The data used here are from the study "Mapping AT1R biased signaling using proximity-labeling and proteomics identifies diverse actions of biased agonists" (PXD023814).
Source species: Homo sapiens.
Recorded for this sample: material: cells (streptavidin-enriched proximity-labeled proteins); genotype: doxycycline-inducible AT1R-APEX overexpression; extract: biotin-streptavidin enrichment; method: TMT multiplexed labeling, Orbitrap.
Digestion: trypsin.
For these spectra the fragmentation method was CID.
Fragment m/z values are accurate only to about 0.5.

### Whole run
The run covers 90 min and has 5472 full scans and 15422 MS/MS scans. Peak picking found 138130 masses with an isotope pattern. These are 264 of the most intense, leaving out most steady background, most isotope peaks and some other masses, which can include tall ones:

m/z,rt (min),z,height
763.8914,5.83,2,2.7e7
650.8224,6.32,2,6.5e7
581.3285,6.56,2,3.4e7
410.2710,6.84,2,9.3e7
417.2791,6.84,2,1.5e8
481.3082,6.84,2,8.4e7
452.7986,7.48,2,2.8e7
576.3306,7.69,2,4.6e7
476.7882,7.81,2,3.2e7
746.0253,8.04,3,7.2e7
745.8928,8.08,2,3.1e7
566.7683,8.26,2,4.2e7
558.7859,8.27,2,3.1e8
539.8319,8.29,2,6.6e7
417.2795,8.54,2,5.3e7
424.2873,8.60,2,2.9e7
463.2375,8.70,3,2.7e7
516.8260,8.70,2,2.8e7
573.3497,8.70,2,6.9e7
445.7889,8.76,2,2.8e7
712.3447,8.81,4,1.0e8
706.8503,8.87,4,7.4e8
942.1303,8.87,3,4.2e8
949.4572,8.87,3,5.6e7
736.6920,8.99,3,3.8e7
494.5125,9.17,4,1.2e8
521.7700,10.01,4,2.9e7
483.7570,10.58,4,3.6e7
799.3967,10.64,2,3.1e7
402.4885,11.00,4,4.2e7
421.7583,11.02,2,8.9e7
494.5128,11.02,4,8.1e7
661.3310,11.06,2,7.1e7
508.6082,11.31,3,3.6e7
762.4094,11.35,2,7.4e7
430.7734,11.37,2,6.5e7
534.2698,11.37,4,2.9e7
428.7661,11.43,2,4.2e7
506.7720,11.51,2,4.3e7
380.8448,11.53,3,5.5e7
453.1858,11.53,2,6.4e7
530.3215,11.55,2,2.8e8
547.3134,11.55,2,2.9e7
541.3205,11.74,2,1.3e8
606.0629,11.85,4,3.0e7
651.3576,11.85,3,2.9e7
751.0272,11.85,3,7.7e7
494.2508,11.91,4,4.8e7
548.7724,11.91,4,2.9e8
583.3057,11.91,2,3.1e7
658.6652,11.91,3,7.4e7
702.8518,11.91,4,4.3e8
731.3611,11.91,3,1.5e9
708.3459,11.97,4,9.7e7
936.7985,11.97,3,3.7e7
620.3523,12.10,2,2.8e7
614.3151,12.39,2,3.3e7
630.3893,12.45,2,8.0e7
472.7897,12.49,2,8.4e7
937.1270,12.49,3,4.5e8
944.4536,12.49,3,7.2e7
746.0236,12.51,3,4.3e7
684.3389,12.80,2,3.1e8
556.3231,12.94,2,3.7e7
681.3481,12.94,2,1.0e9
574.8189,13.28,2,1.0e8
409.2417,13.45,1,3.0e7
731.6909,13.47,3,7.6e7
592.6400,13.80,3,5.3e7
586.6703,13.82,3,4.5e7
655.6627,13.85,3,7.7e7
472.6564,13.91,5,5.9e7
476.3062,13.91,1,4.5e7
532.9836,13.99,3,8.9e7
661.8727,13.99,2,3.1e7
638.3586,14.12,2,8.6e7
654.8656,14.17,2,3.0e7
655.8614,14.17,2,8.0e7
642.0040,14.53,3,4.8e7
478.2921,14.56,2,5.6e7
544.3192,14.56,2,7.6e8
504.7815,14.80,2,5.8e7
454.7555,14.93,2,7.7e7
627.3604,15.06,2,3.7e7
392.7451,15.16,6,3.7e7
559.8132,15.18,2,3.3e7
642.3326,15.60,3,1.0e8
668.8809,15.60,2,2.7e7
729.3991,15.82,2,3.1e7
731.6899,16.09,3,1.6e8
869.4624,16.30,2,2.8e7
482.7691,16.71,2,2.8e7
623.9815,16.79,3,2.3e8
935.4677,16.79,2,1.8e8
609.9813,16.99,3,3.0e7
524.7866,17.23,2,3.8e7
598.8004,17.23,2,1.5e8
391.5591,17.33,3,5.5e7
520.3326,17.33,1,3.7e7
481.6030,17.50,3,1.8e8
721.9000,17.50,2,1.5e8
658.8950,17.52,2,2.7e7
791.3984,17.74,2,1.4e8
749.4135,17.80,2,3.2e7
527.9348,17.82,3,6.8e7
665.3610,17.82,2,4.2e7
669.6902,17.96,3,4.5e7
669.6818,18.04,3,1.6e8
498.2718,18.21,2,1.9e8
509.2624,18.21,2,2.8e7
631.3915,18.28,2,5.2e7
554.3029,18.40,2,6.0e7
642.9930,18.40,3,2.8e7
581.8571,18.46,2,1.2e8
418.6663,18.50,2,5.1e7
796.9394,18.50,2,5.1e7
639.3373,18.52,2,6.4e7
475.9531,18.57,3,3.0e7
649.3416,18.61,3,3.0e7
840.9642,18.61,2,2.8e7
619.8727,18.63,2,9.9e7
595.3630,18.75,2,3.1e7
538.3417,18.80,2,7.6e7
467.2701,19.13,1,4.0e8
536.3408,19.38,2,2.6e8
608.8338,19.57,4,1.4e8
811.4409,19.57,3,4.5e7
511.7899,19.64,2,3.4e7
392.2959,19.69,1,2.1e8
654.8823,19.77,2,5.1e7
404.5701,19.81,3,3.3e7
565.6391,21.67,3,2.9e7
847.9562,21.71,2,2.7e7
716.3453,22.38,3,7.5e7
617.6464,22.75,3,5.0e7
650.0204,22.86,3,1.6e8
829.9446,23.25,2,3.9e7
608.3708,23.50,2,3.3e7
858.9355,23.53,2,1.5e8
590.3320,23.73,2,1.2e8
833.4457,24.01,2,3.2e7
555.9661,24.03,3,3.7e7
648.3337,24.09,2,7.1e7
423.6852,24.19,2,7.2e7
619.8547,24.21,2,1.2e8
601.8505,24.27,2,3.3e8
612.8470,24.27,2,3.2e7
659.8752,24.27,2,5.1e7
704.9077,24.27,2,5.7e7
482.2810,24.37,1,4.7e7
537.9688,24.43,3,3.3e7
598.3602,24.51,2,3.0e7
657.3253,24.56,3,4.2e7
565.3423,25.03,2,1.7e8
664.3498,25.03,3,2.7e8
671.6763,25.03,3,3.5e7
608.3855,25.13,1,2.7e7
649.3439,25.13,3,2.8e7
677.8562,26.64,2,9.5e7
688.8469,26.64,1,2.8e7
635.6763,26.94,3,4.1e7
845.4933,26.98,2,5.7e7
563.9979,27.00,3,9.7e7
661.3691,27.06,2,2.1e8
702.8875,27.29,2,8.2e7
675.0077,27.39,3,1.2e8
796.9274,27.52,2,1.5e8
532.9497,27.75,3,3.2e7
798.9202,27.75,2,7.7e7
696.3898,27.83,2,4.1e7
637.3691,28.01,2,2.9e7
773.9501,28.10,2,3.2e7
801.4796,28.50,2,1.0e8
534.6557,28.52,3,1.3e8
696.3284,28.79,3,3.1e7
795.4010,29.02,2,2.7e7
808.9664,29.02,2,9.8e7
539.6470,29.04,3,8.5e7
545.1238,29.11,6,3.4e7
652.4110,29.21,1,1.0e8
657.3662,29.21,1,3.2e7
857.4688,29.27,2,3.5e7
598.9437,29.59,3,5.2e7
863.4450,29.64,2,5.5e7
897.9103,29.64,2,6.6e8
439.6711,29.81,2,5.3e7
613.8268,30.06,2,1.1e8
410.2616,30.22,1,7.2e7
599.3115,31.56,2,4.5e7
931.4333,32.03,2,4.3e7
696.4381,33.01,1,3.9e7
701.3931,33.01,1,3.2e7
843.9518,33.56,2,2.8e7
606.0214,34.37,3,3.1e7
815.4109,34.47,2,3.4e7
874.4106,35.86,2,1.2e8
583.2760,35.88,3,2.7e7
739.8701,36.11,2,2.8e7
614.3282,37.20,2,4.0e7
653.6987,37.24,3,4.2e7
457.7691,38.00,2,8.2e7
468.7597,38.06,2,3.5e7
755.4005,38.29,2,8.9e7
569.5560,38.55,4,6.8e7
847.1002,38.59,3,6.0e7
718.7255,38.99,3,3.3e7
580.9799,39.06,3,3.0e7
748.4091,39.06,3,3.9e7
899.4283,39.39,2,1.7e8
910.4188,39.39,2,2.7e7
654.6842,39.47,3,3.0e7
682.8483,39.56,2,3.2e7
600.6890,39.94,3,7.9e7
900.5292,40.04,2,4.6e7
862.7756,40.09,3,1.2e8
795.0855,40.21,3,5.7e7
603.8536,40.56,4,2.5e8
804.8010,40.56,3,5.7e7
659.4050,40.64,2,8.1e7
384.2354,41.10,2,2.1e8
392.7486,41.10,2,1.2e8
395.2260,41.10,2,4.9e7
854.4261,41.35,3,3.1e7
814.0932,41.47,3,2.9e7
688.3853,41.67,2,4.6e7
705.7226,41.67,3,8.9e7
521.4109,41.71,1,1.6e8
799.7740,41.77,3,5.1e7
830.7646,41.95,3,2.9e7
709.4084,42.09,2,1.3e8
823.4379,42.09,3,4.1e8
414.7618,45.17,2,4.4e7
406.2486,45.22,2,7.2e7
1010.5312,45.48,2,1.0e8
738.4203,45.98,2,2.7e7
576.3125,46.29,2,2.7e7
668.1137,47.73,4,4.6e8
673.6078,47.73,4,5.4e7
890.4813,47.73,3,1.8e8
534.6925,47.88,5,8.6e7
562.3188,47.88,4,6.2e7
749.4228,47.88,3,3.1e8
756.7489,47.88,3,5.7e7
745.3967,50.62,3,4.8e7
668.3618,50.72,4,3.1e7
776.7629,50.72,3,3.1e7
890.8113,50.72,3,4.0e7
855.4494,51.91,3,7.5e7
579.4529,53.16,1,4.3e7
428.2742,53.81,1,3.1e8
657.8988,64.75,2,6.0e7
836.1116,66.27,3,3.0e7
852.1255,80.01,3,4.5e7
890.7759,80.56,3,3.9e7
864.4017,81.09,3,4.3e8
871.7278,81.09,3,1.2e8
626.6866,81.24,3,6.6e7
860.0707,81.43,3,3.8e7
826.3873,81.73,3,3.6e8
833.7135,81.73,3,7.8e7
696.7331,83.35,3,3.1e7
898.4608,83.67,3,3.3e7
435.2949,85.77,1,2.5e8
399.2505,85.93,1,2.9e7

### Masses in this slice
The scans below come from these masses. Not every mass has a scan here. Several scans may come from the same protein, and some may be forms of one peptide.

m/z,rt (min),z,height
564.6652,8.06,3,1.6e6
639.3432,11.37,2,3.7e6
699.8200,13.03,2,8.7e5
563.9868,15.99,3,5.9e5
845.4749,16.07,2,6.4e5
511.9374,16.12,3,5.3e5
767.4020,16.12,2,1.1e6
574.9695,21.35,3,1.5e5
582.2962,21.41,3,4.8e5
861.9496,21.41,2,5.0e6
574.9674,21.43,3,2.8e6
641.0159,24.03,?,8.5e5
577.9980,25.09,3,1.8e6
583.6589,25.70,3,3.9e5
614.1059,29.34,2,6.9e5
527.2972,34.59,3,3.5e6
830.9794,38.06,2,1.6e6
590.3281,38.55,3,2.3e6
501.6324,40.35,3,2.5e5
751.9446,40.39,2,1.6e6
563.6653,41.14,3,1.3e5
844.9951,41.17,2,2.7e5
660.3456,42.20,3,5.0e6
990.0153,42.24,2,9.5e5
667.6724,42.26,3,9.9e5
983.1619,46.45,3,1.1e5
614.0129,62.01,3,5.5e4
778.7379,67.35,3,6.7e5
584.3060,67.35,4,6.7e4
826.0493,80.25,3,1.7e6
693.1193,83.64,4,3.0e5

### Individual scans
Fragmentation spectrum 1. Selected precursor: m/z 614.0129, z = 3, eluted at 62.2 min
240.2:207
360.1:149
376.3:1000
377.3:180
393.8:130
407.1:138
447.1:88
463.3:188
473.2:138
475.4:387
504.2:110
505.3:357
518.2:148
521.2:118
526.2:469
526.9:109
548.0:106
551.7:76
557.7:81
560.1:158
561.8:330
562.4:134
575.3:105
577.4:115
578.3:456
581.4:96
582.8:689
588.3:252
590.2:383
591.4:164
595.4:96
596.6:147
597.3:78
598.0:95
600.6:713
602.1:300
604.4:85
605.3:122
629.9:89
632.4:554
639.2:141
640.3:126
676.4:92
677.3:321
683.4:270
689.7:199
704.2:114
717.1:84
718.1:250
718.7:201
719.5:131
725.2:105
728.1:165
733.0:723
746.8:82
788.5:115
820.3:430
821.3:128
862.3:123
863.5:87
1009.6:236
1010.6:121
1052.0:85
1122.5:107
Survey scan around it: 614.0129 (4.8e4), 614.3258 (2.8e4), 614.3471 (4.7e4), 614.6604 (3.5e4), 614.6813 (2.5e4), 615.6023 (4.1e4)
Candidate peptides: no reliable match

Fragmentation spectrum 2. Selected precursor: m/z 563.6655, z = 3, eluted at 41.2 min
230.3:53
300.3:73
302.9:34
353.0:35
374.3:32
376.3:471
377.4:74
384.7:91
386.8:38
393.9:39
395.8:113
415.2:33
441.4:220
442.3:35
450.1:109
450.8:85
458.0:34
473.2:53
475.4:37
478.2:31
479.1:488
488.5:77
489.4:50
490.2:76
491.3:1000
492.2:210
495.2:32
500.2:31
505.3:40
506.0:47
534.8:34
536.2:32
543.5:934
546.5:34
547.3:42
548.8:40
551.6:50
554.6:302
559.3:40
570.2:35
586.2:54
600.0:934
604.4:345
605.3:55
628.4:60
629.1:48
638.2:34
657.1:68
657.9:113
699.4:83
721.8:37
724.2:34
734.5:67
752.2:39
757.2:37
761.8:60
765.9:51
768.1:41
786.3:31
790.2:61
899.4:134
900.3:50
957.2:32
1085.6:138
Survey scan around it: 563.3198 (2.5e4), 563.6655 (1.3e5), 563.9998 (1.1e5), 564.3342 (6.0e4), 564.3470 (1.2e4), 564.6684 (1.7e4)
Candidate peptides:
  (+229.16)-VLQESLGELDK(+229.16) [99%]
From: Utrophin (UTRN, P46939)
Ions assigned:
| m/z | ion |
|---|---|
| 491.3 | y2 |
| 600.0 | b9(2+) |
| 543.5 | b8(2+) |
| 479.1 | b7(2+) |
| 376.3 | y1 |
| 604.4 | y3 |
| 441.4 | b6-H2O(2+) |
| 492.2 | y2 isotope |
| 1085.6 | b8 |
| 899.4 | b6 |
| 395.8 | y5(2+) |
| 450.1 | b6(2+) |
| 384.7 | b5-H2O(2+) |
| 699.4 | b4 |
| 377.4 | y1 isotope |
| 605.3 | y3 isotope |
| 900.3 | b6 isotope |

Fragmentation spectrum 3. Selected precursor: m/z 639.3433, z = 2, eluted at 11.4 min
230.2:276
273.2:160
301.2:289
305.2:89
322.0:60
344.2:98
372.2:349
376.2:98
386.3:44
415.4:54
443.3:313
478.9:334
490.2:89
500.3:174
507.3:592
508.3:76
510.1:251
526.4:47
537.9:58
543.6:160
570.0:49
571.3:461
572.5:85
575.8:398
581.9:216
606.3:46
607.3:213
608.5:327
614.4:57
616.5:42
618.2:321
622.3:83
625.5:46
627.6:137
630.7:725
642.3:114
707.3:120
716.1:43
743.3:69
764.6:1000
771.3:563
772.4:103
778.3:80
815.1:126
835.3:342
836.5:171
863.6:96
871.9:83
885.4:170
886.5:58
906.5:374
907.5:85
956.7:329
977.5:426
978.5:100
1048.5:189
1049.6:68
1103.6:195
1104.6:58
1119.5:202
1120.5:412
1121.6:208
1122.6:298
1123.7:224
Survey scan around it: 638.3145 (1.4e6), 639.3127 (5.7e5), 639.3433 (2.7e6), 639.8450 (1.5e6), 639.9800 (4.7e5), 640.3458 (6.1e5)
Candidate peptides:
  (+229.16)-AAAGAAENAFR [99%]
From: Secretory carrier-associated membrane protein 3 (SCAMP3, O14828)
Ions assigned:
| m/z | ion |
|---|---|
| 630.7 | p-H2O(2+) |
| 507.3 | y4 |
| 771.3 | b7 |
| 571.3 | b5 |
| 977.5 | y10 |
| 906.5 | y9 |
| 372.2 | b2 |
| 835.3 | y8 |
| 443.3 | b3 |
| 301.2 | b1 |
| 1103.6 | b10 |
| 500.3 | b4 |
| 836.5 | y8 isotope |
| 885.4 | b8 |
| 273.2 | a1 |
| 707.3 | y6 |
| 642.3 | b6 |
| 772.4 | b7 isotope |
| 978.5 | y10 isotope |
| 344.2 | a2 |
| 376.2 | y3-NH3 |
| 490.2 | y4-NH3 |
| 305.2 | y2-NH3 |
| 907.5 | y9 isotope |
| 572.5 | b5 isotope |
| 778.3 | y7 |
| 508.3 | y4 isotope |
| 1104.6 | b10 isotope |
| 886.5 | b8 isotope |
| 614.4 | a6 |
| 415.4 | a3 |

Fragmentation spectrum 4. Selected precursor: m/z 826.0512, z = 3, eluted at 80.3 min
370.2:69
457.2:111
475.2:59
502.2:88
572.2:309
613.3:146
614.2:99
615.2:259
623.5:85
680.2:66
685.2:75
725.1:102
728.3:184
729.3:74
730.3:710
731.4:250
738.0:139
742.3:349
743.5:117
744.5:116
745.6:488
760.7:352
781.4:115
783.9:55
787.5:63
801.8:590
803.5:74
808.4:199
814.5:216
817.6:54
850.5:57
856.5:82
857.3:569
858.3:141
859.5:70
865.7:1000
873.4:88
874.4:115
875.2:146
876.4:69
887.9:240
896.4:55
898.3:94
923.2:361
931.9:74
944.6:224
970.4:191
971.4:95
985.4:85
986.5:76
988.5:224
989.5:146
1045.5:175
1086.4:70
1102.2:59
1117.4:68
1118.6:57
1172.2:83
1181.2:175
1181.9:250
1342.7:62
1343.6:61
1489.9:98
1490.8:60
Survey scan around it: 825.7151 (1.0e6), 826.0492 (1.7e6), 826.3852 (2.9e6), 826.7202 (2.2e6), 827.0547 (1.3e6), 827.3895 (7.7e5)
Candidate peptides:
  (+229.16)-RLDEEEEDNEGGEWERVR [90%]
From: Eukaryotic translation initiation factor 3 subunit C (EIF3C, Q99613)
Ions assigned:
| m/z | ion |
|---|---|
| 801.8 | b12(2+) |
| 857.3 | b13-H2O(2+) or y6-NH3 |
| 745.6 | y5 |
| 988.5 | y8 |
| 728.3 | y5-NH3 |
| 874.4 | y6 |
| 623.5 | b8(2+) |
| 856.5 | y6-H2O |
| 729.3 | y5-NH3 isotope |
| 931.9 | y15(2+) |
| 1117.4 | y9 |
| 680.2 | b9(2+) |
| 1342.7 | b9-NH3 |
| 1343.6 | b9-NH3 isotope |
| 1102.2 | b16(2+) |
| 1118.6 | y9 isotope |

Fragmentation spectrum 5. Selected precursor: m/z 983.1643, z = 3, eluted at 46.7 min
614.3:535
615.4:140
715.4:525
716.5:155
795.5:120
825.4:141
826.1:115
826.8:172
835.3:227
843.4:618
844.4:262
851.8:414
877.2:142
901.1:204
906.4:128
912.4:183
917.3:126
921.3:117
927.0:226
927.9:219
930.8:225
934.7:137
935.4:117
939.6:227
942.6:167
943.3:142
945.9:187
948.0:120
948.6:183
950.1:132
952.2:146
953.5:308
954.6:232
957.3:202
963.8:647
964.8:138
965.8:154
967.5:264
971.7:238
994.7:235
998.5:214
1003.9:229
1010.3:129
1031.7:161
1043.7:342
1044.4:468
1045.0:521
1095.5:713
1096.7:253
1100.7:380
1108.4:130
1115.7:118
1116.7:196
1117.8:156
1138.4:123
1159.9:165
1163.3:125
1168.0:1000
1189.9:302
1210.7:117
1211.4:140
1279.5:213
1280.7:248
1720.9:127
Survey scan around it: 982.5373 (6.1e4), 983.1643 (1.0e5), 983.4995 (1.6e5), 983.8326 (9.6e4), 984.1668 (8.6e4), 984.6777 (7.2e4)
Candidate peptides:
  (+229.16)-DQVSC(+57.02)EFPSPETIQGTVQTPVTAAR [90%]
From: G protein-regulated inducer of neurite outgrowth 3 (GPRIN3, Q6ZVF9)
Ions assigned:
| m/z | ion |
|---|---|
| 1168.0 | b19(2+) |
| 1095.5 | b7 |
| 843.4 | y8 |
| 614.3 | y6 |
| 715.4 | y7 |
| 1100.7 | y11 |
| 1043.7 | y10 |
| 844.4 | y8 isotope |
| 1096.7 | b7 isotope |
| 1003.9 | b16(2+) |
| 835.3 | y16(2+) |
| 927.0 | y18(2+) |
| 1279.5 | b9 |
| 942.6 | y9 |
| 716.5 | y7 isotope |
| 825.4 | y8-H2O |
| 615.4 | y6 isotope |

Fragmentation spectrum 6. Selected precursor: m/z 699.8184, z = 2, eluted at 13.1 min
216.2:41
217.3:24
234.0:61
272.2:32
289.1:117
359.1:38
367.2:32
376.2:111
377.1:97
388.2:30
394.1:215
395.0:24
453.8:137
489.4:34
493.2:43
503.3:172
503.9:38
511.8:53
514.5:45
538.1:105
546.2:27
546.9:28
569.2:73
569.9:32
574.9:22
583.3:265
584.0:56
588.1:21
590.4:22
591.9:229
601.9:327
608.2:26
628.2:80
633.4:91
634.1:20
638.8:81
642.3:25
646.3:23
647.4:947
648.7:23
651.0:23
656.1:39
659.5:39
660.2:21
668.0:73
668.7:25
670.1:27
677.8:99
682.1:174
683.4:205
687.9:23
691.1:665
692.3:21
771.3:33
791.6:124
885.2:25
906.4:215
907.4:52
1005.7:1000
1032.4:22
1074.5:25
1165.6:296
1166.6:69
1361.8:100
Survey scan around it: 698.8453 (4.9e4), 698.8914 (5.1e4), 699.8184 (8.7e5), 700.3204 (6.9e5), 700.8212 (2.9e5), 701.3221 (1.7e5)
Candidate peptides:
  (+229.16)-HFNYDVC(+57.02)QS [99%]
From: Utrophin (UTRN, P46939)
Ions assigned:
| m/z | ion |
|---|---|
| 1005.7 | b6 |
| 647.4 | b8(2+) |
| 691.1 | p-H2O(2+) |
| 1165.6 | b7 |
| 583.3 | b7(2+) |
| 906.4 | b5 |
| 394.1 | y3 |
| 503.3 | b6(2+) |
| 453.8 | b5(2+) |
| 791.6 | b4 |
| 376.2 | y3-H2O |
| 628.2 | b3 |
| 1166.6 | b7 isotope |
| 234.0 | y2 |
| 907.4 | b5 isotope |
| 514.5 | b2 |
| 493.2 | y4 |
| 216.2 | y2-H2O |
| 771.3 | y6 |
| 367.2 | b1 |
| 608.2 | y5 |
| 885.2 | y7 |
| 395.0 | y3 isotope |
| 1032.4 | y8 |
| 590.4 | y5-H2O |

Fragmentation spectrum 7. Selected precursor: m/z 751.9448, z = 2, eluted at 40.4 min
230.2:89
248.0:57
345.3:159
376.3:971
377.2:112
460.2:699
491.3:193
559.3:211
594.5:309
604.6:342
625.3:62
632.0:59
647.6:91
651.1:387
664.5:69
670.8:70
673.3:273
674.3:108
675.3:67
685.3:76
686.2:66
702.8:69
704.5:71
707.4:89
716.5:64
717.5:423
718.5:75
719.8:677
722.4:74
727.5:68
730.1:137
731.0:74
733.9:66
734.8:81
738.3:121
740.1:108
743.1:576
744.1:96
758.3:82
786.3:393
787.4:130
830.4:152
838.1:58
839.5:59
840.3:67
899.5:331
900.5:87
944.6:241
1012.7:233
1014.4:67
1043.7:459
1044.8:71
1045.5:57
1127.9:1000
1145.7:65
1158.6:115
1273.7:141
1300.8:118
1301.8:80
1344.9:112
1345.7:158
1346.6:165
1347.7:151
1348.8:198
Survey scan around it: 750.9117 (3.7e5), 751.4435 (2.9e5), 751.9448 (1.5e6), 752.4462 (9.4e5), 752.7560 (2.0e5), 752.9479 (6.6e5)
Candidate peptides:
  (+229.16)-DDVNILLDK(+229.16) [99%]
From: Spindle and kinetochore-associated protein 3 (SKA3, Q8IX90)
Ions assigned:
| m/z | ion |
|---|---|
| 376.3 | y1 |
| 460.2 | b2 |
| 743.1 | p-H2O(2+) |
| 1043.7 | y7 |
| 717.5 | y4 |
| 786.3 | b5 |
| 899.5 | b6 |
| 673.3 | b4 |
| 944.6 | y6 |
| 1012.7 | b7 |
| 559.3 | b3 |
| 491.3 | y2 |
| 345.3 | b1 |
| 830.4 | y5 |
| 787.4 | b5 isotope |
| 1158.6 | y8 |
| 377.2 | y1 isotope |
| 674.3 | b4 isotope |
| 900.5 | b6 isotope |
| 718.5 | y4 isotope |
| 1044.8 | y7 isotope |

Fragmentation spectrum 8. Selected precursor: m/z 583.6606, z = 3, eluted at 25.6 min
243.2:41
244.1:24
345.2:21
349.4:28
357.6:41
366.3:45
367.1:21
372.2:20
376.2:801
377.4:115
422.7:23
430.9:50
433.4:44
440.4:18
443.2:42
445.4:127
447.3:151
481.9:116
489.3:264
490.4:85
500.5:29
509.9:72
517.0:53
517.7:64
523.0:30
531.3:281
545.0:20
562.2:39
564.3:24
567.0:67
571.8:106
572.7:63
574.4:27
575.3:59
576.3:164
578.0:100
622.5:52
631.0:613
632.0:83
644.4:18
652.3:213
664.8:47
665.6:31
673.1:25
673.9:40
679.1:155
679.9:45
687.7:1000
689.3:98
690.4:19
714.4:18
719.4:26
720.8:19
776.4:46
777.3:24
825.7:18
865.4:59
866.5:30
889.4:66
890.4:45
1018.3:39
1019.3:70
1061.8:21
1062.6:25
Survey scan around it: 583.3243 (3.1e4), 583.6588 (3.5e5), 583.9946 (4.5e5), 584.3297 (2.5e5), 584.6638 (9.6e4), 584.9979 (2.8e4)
Candidate peptides:
  (+229.16)-SEC(+57.02)IGLENQIK(+229.16) [99%]
From: HAUS augmin-like complex subunit 6 (HAUS6, Q7Z4H7)
Ions assigned:
| m/z | ion |
|---|---|
| 687.7 | b10(2+) |
| 376.2 | y1 |
| 631.0 | b9(2+) |
| 489.3 | y2 |
| 652.3 | y9(2+) |
| 445.4 | b6(2+) |
| 377.4 | y1 isotope |
| 578.0 | p-H2O(3+) |
| 490.4 | y2 isotope |
| 889.4 | b6 |
| 430.9 | y5(2+) |
| 776.4 | b5 |
| 890.4 | b6 isotope |
| 719.4 | b4 |
| 777.3 | b5 isotope |

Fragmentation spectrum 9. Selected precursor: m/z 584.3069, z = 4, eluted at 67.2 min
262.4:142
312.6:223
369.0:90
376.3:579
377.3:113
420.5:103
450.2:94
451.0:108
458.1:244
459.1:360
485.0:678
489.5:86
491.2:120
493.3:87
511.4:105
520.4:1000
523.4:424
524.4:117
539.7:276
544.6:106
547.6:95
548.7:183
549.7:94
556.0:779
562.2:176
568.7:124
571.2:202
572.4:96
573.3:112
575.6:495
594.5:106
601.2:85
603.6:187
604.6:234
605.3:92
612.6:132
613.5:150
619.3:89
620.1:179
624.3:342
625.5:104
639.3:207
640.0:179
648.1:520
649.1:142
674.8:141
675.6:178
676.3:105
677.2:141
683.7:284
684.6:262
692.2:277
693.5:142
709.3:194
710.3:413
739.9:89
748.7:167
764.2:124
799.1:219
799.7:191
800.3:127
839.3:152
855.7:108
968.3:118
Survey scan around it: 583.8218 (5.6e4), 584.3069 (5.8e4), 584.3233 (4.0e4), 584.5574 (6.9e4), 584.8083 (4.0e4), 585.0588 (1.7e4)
Candidate peptides:
  (+229.16)-AIYDFEAAEDNELTFK(+229.16) [99%]
From: Signal transducing adapter molecule 1 (STAM, Q92783)
Ions assigned:
| m/z | ion |
|---|---|
| 520.4 | b7(2+) |
| 556.0 | b8(2+) |
| 376.3 | y1 |
| 648.1 | y9(2+) |
| 523.4 | y2 |
| 624.3 | y3 |
| 692.2 | b4 |
| 839.3 | b5 |
| 968.3 | b6 |
| 524.4 | y2 isotope |
| 377.3 | y1 isotope |
| 625.5 | y3 isotope |

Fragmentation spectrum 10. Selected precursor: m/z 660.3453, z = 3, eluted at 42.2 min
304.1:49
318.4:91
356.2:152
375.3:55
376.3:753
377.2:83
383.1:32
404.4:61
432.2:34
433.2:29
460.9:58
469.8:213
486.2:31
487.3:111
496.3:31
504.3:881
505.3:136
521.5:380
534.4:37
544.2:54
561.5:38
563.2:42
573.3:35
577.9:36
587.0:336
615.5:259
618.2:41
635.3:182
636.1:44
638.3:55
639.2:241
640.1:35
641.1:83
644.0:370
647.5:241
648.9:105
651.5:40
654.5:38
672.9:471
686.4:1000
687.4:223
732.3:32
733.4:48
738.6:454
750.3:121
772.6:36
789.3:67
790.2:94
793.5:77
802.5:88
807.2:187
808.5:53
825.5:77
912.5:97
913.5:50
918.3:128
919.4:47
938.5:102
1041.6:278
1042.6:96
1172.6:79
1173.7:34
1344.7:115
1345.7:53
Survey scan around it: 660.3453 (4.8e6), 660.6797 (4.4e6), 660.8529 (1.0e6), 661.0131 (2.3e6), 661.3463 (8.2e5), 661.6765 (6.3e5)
Candidate peptides:
  (+229.16)-LETLPEEMGDMQK(+229.16) [99%]
From: Erbin (ERBIN, Q96RT1)
Ions assigned:
| m/z | ion |
|---|---|
| 686.4 | b4 |
| 504.3 | y2 |
| 376.3 | y1 |
| 672.9 | b10(2+) |
| 738.6 | b11(2+) |
| 521.5 | b7(2+) |
| 587.0 | b8(2+) |
| 1041.6 | b7 |
| 615.5 | b9(2+) |
| 647.5 | y9(2+) |
| 687.4 | b4 isotope |
| 469.8 | y6(2+) |
| 635.3 | y3 |
| 505.3 | y2 isotope |
| 750.3 | y4 |
| 1344.7 | b10 |
| 487.3 | y2-NH3 |
| 938.5 | y6 |
| 912.5 | b6 |
| 1042.6 | b7 isotope |
| 318.4 | y3(2+) |
| 802.5 | b12(2+) |
| 377.2 | y1 isotope |
| 1172.6 | b8 |
| 793.5 | b12-H2O(2+) |
| 638.3 | y9-H2O(2+) |
| 1345.7 | b10 isotope |
| 913.5 | b6 isotope |
| 733.4 | y4-NH3 |
| 636.1 | y3 isotope |
| 618.2 | y3-NH3 |
| 534.4 | y7(2+) |
| 577.9 | b8-H2O(2+) |
| 573.3 | b3 |
| 1173.7 | b8 isotope |
| 732.3 | y4-H2O |
| 486.2 | y2-H2O |

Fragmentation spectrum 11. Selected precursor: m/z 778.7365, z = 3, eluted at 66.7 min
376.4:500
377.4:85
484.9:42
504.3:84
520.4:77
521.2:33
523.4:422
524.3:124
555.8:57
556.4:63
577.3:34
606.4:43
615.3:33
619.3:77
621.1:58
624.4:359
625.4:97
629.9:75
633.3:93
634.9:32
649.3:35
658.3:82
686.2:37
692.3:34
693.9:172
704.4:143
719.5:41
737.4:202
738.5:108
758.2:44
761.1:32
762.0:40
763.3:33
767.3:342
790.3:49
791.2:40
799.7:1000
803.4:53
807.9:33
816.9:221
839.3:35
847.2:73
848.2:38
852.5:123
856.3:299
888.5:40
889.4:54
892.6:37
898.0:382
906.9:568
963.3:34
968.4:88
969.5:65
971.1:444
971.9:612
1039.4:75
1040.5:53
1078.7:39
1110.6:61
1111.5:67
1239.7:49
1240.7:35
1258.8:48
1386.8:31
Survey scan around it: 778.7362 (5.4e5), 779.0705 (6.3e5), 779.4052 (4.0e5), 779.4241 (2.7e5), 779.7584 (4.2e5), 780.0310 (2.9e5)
Same neutral mass as scan 9, in a different charge state and at about the same time. Recurring here: scan 9's b4, b6, b8(2+), y1, y2 and y3.
Candidate peptides:
  (+229.16)-AIYDFEAAEDNELTFK(+229.16) [99%]
From: Signal transducing adapter molecule 1 (STAM, Q92783)
Ions assigned:
| m/z | ion |
|---|---|
| 799.7 | b12(2+) |
| 906.9 | b14(2+) |
| 376.4 | y1 |
| 971.1 | b15-H2O(2+) |
| 523.4 | y2 |
| 624.4 | y3 |
| 856.3 | b13(2+) |
| 737.4 | y4 |
| 524.3 | y2 isotope |
| 738.5 | y4 isotope |
| 625.4 | y3 isotope |
| 968.4 | b6 |
| 377.4 | y1 isotope |
| 1039.4 | b7 |
| 969.5 | b6 isotope |
| 1110.6 | b8 |
| 555.8 | b8(2+) |
| 1040.5 | b7 isotope |
| 1239.7 | b9 |
| 606.4 | y3-H2O |
| 719.5 | y4-H2O |
| 1078.7 | y7-NH3 |
| 1240.7 | b9 isotope |
| 692.3 | b4 |
| 577.3 | b3 |

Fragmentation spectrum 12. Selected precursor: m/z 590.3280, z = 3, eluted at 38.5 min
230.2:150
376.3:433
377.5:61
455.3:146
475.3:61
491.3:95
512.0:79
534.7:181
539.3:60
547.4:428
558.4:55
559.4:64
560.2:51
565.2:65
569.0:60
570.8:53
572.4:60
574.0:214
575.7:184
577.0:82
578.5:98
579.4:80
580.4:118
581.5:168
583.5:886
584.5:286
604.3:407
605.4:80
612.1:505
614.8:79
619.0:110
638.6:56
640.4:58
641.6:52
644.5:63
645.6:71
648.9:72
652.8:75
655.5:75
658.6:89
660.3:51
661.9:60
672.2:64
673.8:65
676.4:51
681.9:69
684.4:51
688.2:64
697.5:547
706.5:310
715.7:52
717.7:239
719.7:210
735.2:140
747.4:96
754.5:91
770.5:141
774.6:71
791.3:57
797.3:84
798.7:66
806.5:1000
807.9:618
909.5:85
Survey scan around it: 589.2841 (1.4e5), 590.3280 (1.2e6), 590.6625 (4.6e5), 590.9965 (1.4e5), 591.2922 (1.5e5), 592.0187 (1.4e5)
Candidate peptides:
  (+229.16)-TSEISIPADLDK(+229.16), carrying a sodium ion in place of a proton (+21.982 Da) at an undetermined site [90%]
From: Utrophin (UTRN, P46939)
Ions assigned:
| m/z | ion |
|---|---|
| 583.5 | b9(2+) |
| 697.5 | b11(2+) |
| 612.1 | y9(2+) |
| 376.3 | y1 |
| 547.4 | b3 |
| 604.3 | y3 |
| 455.3 | y6(2+) |
| 747.4 | b5 |
| 491.3 | y2 |
| 909.5 | y6 |
| 605.4 | y3 isotope |
| 512.0 | y7(2+) |
| 377.5 | y1 isotope |
| 676.4 | y10(2+) |
| 660.3 | b4 |

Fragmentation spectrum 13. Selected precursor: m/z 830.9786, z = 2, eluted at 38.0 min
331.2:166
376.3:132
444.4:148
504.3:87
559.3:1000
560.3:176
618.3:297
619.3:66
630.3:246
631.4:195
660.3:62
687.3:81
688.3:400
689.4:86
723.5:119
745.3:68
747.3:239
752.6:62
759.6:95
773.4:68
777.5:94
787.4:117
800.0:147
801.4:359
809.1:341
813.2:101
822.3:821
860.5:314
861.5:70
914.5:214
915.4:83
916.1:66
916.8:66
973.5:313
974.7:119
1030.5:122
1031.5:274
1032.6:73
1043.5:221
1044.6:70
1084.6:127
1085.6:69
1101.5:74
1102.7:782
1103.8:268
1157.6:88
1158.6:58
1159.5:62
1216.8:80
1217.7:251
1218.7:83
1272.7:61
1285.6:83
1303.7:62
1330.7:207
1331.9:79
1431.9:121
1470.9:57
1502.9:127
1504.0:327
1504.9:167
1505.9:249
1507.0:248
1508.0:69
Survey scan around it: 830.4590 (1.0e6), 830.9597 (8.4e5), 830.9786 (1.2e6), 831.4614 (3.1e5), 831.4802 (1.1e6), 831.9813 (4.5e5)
Candidate peptides:
  (+229.16)-TLDEILENQK(+229.16) [99%]
From: Utrophin (UTRN, P46939)
Ions assigned:
| m/z | ion |
|---|---|
| 559.3 | b3 |
| 822.3 | p-H2O(2+) |
| 1102.7 | y7 |
| 688.3 | b4 |
| 801.4 | b5 |
| 860.5 | y5 |
| 973.5 | y6 |
| 618.3 | y3 |
| 1103.8 | y7 isotope |
| 1217.7 | y8 |
| 747.3 | y4 |
| 1043.5 | b7 |
| 914.5 | b6 |
| 1330.7 | y9 |
| 560.3 | b3 isotope |
| 331.2 | b1 |
| 444.4 | b2 |
| 376.3 | y1 |
| 1084.6 | y7-H2O |
| 974.7 | y6 isotope |
| 1157.6 | b8 |
| 504.3 | y2 |
| 689.4 | b4 isotope |
| 1218.7 | y8 isotope |
| 915.4 | b6 isotope |
| 1285.6 | b9 |
| 1331.9 | y9 isotope |
| 861.5 | y5 isotope |
| 1044.6 | b7 isotope |
| 773.4 | a5 |
| 619.3 | y3 isotope |
| 660.3 | a4 |
| 1158.6 | b8 isotope |

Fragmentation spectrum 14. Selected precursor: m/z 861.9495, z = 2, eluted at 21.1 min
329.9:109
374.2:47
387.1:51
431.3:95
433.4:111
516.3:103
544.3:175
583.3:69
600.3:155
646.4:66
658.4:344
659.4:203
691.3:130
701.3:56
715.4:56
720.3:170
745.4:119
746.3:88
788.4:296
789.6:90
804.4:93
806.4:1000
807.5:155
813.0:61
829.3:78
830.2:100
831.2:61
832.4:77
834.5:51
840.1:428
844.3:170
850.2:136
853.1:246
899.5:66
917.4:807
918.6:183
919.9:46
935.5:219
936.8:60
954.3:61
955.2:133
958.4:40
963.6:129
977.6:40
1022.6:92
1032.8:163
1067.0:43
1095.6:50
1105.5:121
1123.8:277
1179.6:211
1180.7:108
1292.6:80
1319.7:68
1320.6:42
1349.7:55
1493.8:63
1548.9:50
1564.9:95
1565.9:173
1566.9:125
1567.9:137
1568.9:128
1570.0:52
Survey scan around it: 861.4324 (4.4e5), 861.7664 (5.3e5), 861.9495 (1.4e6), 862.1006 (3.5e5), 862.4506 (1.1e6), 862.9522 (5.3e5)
Candidate peptides:
  (+229.16)-GSGIFDESTPVQTR [99%]
From: Jupiter microtubule associated homolog 2 (JPT2, Q9H910)
Ions assigned:
| m/z | ion |
|---|---|
| 806.4 | b6 |
| 917.4 | y8 |
| 788.4 | y7 or b6-H2O |
| 853.1 | p-H2O(2+) |
| 935.5 | b7 |
| 1179.6 | y10 |
| 918.6 | y8 isotope |
| 544.3 | b4 |
| 807.5 | b6 isotope |
| 600.3 | y5 |
| 691.3 | b5 |
| 1105.5 | b9-H2O |
| 1180.7 | y10 isotope |
| 516.3 | a4 |
| 431.3 | b3 |
| 1022.6 | b8 |
| 1292.6 | y11 |
| 583.3 | y5-NH3 |
| 1319.7 | b11 |
| 899.5 | y8-H2O |
| 701.3 | y6 |
| 1349.7 | y12 |
| 387.1 | y3-NH3 |
| 1095.6 | a9 |
| 1548.9 | b13 |
| 374.2 | b2 |
| 1320.6 | b11 isotope |

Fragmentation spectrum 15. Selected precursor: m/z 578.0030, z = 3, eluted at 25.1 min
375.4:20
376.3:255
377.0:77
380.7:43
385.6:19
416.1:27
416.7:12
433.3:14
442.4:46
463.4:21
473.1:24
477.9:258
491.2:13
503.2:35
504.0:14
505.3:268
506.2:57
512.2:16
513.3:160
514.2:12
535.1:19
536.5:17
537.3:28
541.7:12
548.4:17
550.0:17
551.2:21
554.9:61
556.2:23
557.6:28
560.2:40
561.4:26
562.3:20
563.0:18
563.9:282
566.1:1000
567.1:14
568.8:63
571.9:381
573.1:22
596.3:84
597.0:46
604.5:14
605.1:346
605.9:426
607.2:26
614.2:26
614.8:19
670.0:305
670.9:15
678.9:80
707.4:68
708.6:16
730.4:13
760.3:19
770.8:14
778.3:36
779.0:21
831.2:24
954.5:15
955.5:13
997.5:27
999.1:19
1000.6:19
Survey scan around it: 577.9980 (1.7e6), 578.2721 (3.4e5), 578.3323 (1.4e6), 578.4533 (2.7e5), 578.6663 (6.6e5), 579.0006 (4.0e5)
Candidate peptides:
  (+229.16)-SVPQELAATTEK(+229.16) [99%]
From: LIM and calponin homology domains-containing protein 1 (LIMCH1, Q9UPQ0)
Ions assigned:
| m/z | ion |
|---|---|
| 571.9 | p-H2O(3+) |
| 605.1 | b10-H2O(2+) |
| 670.0 | b11-H2O(2+) |
| 563.9 | b9(2+) |
| 505.3 | y2 |
| 477.9 | b7(2+) |
| 376.3 | y1 |
| 513.3 | b3 or b8(2+) |
| 678.9 | b11(2+) |
| 707.4 | y4 |
| 506.2 | y2 isotope |
| 442.4 | b6(2+) |
| 778.3 | y5 |
| 708.6 | y4 isotope |

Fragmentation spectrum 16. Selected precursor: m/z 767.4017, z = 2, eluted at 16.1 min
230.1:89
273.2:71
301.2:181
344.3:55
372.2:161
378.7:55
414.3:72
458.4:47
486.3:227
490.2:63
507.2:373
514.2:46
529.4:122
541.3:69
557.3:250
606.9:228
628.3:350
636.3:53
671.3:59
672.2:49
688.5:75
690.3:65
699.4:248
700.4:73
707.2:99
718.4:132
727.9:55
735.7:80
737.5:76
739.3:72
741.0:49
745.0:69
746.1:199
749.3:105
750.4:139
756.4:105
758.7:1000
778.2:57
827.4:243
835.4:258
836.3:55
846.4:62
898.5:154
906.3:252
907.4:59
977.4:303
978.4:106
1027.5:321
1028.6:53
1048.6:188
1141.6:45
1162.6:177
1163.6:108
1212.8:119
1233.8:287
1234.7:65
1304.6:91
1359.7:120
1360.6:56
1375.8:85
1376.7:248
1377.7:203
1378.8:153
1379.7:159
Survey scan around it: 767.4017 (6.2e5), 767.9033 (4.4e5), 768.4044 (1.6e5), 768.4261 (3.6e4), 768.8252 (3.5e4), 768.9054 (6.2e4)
Relative to scan 3, the neutral mass is about 256.12 Da heavier. The peaks in common include scan 3's b1, b2, y4, y6, y8, y9 and y10. Shifted by that mass: that scan's b3 to 699.4 (b6 here), b4 to 756.4 (b7 here), b5 to 827.4 (b8 here), b6 to 898.5 (b9 here), b7 to 1027.5 (b10 here).
Candidate peptides:
  (+229.16)-AANAAAGAAENAFR [99%]
From: Secretory carrier-associated membrane protein 3 (SCAMP3, O14828)
Ions assigned:
| m/z | ion |
|---|---|
| 758.7 | p-H2O(2+) |
| 507.2 | y4 |
| 628.3 | b5 |
| 1027.5 | b10 |
| 977.4 | y10 |
| 1233.8 | y13 |
| 835.4 | y8 |
| 906.3 | y9 |
| 557.3 | b4 |
| 699.4 | b6 |
| 827.4 | b8 |
| 486.3 | b3 |
| 1048.6 | y11 |
| 301.2 | b1 |
| 1162.6 | y12 |
| 372.2 | b2 |
| 898.5 | b9 |
| 529.4 | a4 |
| 1359.7 | b13 |
| 1163.6 | y12 isotope |
| 978.4 | y10 isotope |
| 756.4 | b7 |
| 707.2 | y6 |
| 700.4 | b6 isotope |
| 739.3 | b7-NH3 |
| 273.2 | a1 |
| 1234.7 | y13 isotope |
| 690.3 | y6-NH3 |
| 490.2 | y4-NH3 |
| 671.3 | a6 |
| 907.4 | y9 isotope |
| 1360.6 | b13 isotope |
| 344.3 | a2 |
| 836.3 | y8 isotope |
| 1028.6 | b10 isotope |
| 636.3 | y5 |
| 458.4 | a3 |
| 1141.6 | b11 |

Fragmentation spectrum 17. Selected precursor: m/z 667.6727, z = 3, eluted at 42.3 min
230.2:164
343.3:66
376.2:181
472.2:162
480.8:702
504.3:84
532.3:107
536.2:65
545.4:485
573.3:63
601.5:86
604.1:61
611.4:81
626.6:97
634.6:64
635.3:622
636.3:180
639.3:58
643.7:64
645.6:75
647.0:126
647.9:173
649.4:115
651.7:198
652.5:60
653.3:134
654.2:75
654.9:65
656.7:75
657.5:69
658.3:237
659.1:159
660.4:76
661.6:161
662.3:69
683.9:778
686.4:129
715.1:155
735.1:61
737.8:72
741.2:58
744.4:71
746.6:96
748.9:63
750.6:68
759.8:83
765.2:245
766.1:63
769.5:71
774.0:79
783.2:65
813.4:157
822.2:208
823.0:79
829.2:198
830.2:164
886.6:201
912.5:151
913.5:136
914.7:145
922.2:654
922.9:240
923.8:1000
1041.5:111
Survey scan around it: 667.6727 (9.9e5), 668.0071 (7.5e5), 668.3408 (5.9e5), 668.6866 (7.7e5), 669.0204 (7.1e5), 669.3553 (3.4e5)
Against scan 10, this peptide measures about 21.98 Da heavier. The peaks in common include that scan's b3, b4, b6, b7, y1, y2 and y3. Shifted by that mass, divided by the ion's charge: scan 10's b10(2+) to 683.9, b12(2+) to 813.4, y6(2+) to 480.8, y7(2+) to 545.4.
Candidate peptides:
  (+229.16)-LETLPEEMGDMQK(+229.16) with a sodium ion in place of a proton (+21.982 Da); the site is not settled [90%]
From: Erbin (ERBIN, Q96RT1)
Ions assigned:
| m/z | ion |
|---|---|
| 683.9 | b10(2+) |
| 480.8 | y6(2+) |
| 635.3 | y3 |
| 545.4 | y7(2+) |
| 765.2 | y11(2+) |
| 658.3 | y9(2+) or a4 |
| 829.2 | y5 |
| 376.2 | y1 |
| 636.3 | y3 isotope |
| 472.2 | b2 |
| 661.6 | p-H2O(3+) |
| 813.4 | b12(2+) |
| 715.1 | y10(2+) |
| 912.5 | b6 |
| 686.4 | b4 |
| 1041.5 | b7 |
| 504.3 | y2 |
| 343.3 | b1 |
| 536.2 | y7-H2O(2+) |
| 573.3 | b3 |

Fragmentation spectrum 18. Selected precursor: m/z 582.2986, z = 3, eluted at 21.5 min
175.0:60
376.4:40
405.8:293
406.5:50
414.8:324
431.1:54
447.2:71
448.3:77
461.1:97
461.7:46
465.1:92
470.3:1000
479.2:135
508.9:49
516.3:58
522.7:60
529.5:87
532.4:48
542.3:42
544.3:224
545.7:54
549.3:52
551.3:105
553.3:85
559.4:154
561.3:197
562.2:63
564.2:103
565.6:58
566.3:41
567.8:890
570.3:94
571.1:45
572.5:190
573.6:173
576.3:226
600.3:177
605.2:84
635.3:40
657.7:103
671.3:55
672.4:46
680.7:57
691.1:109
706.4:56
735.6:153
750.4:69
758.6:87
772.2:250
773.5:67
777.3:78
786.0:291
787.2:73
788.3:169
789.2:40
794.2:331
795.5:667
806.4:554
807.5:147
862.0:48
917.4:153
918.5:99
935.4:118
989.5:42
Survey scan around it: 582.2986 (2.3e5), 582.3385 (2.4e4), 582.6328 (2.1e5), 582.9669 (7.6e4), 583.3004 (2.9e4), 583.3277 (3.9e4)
Candidate peptides: unidentified

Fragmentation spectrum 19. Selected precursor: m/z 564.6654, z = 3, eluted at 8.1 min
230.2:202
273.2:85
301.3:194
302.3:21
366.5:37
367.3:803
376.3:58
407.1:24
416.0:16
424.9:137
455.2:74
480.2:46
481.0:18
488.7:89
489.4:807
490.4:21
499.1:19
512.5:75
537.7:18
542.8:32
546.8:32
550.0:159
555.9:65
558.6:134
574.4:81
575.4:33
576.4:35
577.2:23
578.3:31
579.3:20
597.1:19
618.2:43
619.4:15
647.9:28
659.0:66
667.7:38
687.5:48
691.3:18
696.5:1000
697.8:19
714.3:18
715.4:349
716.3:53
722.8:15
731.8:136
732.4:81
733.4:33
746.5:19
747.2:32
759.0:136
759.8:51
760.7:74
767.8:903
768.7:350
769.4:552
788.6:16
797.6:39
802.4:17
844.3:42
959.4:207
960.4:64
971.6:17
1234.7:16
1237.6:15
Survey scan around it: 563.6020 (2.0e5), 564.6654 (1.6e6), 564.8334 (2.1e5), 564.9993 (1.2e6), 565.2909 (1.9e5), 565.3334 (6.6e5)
Candidate peptides:
  (+229.16)-APTTDEDK(+229.16)K(+229.16) [99%]
From: Eukaryotic translation initiation factor 3 subunit C (EIF3C, Q99613) (or a close relative)
Ions assigned:
| m/z | ion |
|---|---|
| 696.5 | y8(2+) |
| 489.4 | y4(2+) |
| 367.3 | y2(2+) |
| 715.4 | b5 |
| 959.4 | b7 |
| 301.3 | b1 |
| 424.9 | y3(2+) |
| 558.6 | p-H2O(3+) |
| 273.2 | a1 |
| 659.0 | b8(2+) |
| 960.4 | b7 isotope |
| 376.3 | y1 |
| 716.3 | b5 isotope |
| 844.3 | b6 |
| 546.8 | y5(2+) |
| 647.9 | y7(2+) |

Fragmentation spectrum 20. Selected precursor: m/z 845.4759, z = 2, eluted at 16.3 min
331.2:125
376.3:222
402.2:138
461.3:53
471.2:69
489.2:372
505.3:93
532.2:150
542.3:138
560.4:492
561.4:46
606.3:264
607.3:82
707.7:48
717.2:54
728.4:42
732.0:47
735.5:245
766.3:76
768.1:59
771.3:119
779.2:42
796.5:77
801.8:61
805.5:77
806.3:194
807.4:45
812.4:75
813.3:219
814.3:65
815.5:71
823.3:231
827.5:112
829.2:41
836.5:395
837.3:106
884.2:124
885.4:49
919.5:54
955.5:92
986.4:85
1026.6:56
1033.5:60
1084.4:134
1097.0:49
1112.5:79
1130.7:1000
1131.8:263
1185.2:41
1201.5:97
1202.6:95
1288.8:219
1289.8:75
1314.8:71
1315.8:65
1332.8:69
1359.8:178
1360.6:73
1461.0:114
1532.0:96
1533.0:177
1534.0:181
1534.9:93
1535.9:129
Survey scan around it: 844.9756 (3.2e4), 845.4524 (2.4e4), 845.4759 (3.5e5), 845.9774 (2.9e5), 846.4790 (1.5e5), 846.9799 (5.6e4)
Candidate peptides:
  (+229.16)-TASAPNLAETEK(+229.16) [99%]
From: Liprin-beta-1 (PPFIBP1, Q86W92)
Ions assigned:
| m/z | ion |
|---|---|
| 1130.7 | y8 |
| 560.4 | b4 |
| 836.5 | p-H2O(2+) |
| 489.2 | b3 |
| 606.3 | y3 |
| 1131.8 | y8 isotope |
| 735.5 | y4 |
| 376.3 | y1 |
| 1288.8 | y10 |
| 806.3 | y5 |
| 1359.8 | y11 |
| 532.2 | a4 |
| 542.3 | b4-H2O |
| 402.2 | b2 |
| 1084.4 | b9 |
| 331.2 | b1 |
| 771.3 | b6 |
| 1201.5 | y9 |
| 505.3 | y2 |
| 955.5 | b8 |
| 607.3 | y3 isotope |
| 1112.5 | y8-H2O |
| 1289.8 | y10 isotope |
| 1360.6 | y11 isotope |
| 1314.8 | b11 |
| 471.2 | b3-H2O |
| 1315.8 | b11 isotope |
| 1033.5 | y7 |
| 919.5 | y6 |
| 717.2 | y4-H2O |
| 461.3 | a3 |
| 561.4 | b4 isotope |
| 807.4 | y5 isotope |

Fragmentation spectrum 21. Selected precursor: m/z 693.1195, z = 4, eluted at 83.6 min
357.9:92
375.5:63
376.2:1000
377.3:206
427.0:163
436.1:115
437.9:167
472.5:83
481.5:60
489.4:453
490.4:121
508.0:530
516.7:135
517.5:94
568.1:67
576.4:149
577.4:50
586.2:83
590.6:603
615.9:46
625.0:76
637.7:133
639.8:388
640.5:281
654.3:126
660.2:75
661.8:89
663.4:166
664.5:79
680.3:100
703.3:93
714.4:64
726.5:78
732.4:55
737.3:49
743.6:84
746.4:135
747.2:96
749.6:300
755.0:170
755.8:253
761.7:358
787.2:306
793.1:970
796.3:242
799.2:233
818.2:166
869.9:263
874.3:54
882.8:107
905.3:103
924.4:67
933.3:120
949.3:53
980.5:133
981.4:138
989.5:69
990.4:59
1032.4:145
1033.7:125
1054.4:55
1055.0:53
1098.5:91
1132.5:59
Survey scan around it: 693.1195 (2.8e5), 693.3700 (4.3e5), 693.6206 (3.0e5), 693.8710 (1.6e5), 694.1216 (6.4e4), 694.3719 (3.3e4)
Candidate peptides:
  (+229.16)-QLDQC(+57.02)SAFVNEIETIESSLK(+229.16) [99%]
From: Utrophin (UTRN, P46939)
Ions assigned:
| m/z | ion |
|---|---|
| 376.2 | y1 |
| 489.4 | y2 |
| 639.8 | b9(2+) |
| 761.7 | b11(2+) |
| 377.3 | y1 isotope |
| 818.2 | b12(2+) |
| 663.4 | y4 |
| 576.4 | y3 |
| 1032.4 | b7 |
| 746.4 | y11(2+) |
| 980.5 | b15-H2O(2+) |
| 490.4 | y2 isotope |
| 933.3 | b14(2+) |
| 905.3 | y14(2+) |
| 664.5 | y4 isotope |
| 625.0 | y9(2+) |
| 714.4 | b4 |
| 874.3 | b5 |
| 577.4 | y3 isotope |

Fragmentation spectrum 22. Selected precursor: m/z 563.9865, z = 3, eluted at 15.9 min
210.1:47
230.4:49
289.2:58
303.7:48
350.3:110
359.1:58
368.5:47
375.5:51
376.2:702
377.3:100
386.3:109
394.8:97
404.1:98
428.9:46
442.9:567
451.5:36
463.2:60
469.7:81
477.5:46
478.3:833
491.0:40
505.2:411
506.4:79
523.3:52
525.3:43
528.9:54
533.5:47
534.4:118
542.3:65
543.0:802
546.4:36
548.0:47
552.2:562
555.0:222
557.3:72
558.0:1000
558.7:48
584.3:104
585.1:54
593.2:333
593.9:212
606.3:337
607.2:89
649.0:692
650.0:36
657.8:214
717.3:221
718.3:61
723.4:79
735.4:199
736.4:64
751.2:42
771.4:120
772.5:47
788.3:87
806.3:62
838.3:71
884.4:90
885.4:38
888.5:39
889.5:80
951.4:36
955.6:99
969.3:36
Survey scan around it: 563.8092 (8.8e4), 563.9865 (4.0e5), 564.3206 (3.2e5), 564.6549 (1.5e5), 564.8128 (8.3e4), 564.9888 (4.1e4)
Same neutral mass as scan 20, at another charge and at about the same time. The peaks in common include scan 20's b6, b8, y1, y2, y3, y4 and y5.
Candidate peptides:
  (+229.16)-TASAPNLAETEK(+229.16) [99%]
From: Liprin-beta-1 (PPFIBP1, Q86W92)
Ions assigned:
| m/z | ion |
|---|---|
| 558.0 | p-H2O(3+) |
| 478.3 | b8(2+) |
| 543.0 | b9(2+) |
| 376.2 | y1 |
| 649.0 | b11-H2O(2+) |
| 442.9 | b7(2+) |
| 505.2 | y2 |
| 606.3 | y3 |
| 593.2 | b10(2+) |
| 717.3 | y4-H2O |
| 657.8 | b11(2+) |
| 735.4 | y4 |
| 771.4 | b6 |
| 386.3 | b6(2+) |
| 584.3 | b10-H2O(2+) |
| 377.3 | y1 isotope |
| 955.6 | b8 |
| 884.4 | b7 |
| 607.2 | y3 isotope |
| 506.4 | y2 isotope |
| 542.3 | b4-H2O |
| 736.4 | y4 isotope |
| 806.3 | y5 |
| 718.3 | y4-H2O isotope |
| 303.7 | y3(2+) |
| 772.5 | b6 isotope |
| 885.4 | b7 isotope |

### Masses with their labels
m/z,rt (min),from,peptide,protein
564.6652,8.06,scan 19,(+229.16)-APTTDEDK(+229.16)K(+229.16),EIF3C (or a close relative)
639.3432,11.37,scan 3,(+229.16)-AAAGAAENAFR,SCAMP3
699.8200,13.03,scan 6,(+229.16)-HFNYDVC(+57.02)QS,UTRN
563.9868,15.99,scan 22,(+229.16)-TASAPNLAETEK(+229.16),PPFIBP1
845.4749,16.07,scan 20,(+229.16)-TASAPNLAETEK(+229.16),PPFIBP1
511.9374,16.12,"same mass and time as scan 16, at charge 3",(+229.16)-AANAAAGAAENAFR,SCAMP3
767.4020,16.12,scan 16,(+229.16)-AANAAAGAAENAFR,SCAMP3
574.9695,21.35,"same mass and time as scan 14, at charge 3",(+229.16)-GSGIFDESTPVQTR,JPT2
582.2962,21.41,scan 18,unknown,-
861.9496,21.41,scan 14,(+229.16)-GSGIFDESTPVQTR,JPT2
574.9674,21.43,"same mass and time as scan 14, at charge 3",(+229.16)-GSGIFDESTPVQTR,JPT2
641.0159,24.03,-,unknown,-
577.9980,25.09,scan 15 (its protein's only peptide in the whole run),(+229.16)-SVPQELAATTEK(+229.16),LIMCH1 (rests on one peptide)
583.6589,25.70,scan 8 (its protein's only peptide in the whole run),(+229.16)-SEC(+57.02)IGLENQIK(+229.16),HAUS6 (rests on one peptide)
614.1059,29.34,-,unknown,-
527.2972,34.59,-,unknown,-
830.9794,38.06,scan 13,(+229.16)-TLDEILENQK(+229.16),UTRN
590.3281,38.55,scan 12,(+229.16)-TSEISIPADLDK(+229.16) + a sodium ion in place of a proton (+21.982 Da) (site open),UTRN
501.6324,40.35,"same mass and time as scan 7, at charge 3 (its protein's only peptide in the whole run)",(+229.16)-DDVNILLDK(+229.16),SKA3 (rests on one peptide)
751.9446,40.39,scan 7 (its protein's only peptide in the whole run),(+229.16)-DDVNILLDK(+229.16),SKA3 (rests on one peptide)
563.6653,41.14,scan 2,(+229.16)-VLQESLGELDK(+229.16),UTRN
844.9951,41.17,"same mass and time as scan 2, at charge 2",(+229.16)-VLQESLGELDK(+229.16),UTRN
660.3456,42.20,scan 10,(+229.16)-LETLPEEMGDMQK(+229.16),ERBIN
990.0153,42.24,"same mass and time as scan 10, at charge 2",(+229.16)-LETLPEEMGDMQK(+229.16),ERBIN
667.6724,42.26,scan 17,(+229.16)-LETLPEEMGDMQK(+229.16) with a sodium ion in place of a proton (+21.982 Da); the site is not settled,ERBIN
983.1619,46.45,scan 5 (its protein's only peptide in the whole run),(+229.16)-DQVSC(+57.02)EFPSPETIQGTVQTPVTAAR,GPRIN3 (rests on one peptide)
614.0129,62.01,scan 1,unknown,-
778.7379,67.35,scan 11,(+229.16)-AIYDFEAAEDNELTFK(+229.16),STAM
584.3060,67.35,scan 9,(+229.16)-AIYDFEAAEDNELTFK(+229.16),STAM
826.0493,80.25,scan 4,(+229.16)-RLDEEEEDNEGGEWERVR,EIF3C
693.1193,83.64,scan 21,(+229.16)-QLDQC(+57.02)SAFVNEIETIESSLK(+229.16),UTRN

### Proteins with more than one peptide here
- Scans 2, 6, 12, 13 and 21: 5 peptides of Utrophin (UTRN, P46939). These scans cover residues 952-961, 1055-1074, 1348-1358, 2222-2233 and 3088-3096 of its 3433 residues.
- Scans 3 and 16: 2 peptides of Secretory carrier-associated membrane protein 3 (SCAMP3, O14828). These scans cover residues 332-345 of its 347 residues.
- Scans 4 and 19: 2 peptides of Eukaryotic translation initiation factor 3 subunit C (EIF3C, Q99613). These scans cover residues 260-268 and 288-305 of its 913 residues. 1 of the peptides could also come from a close relative.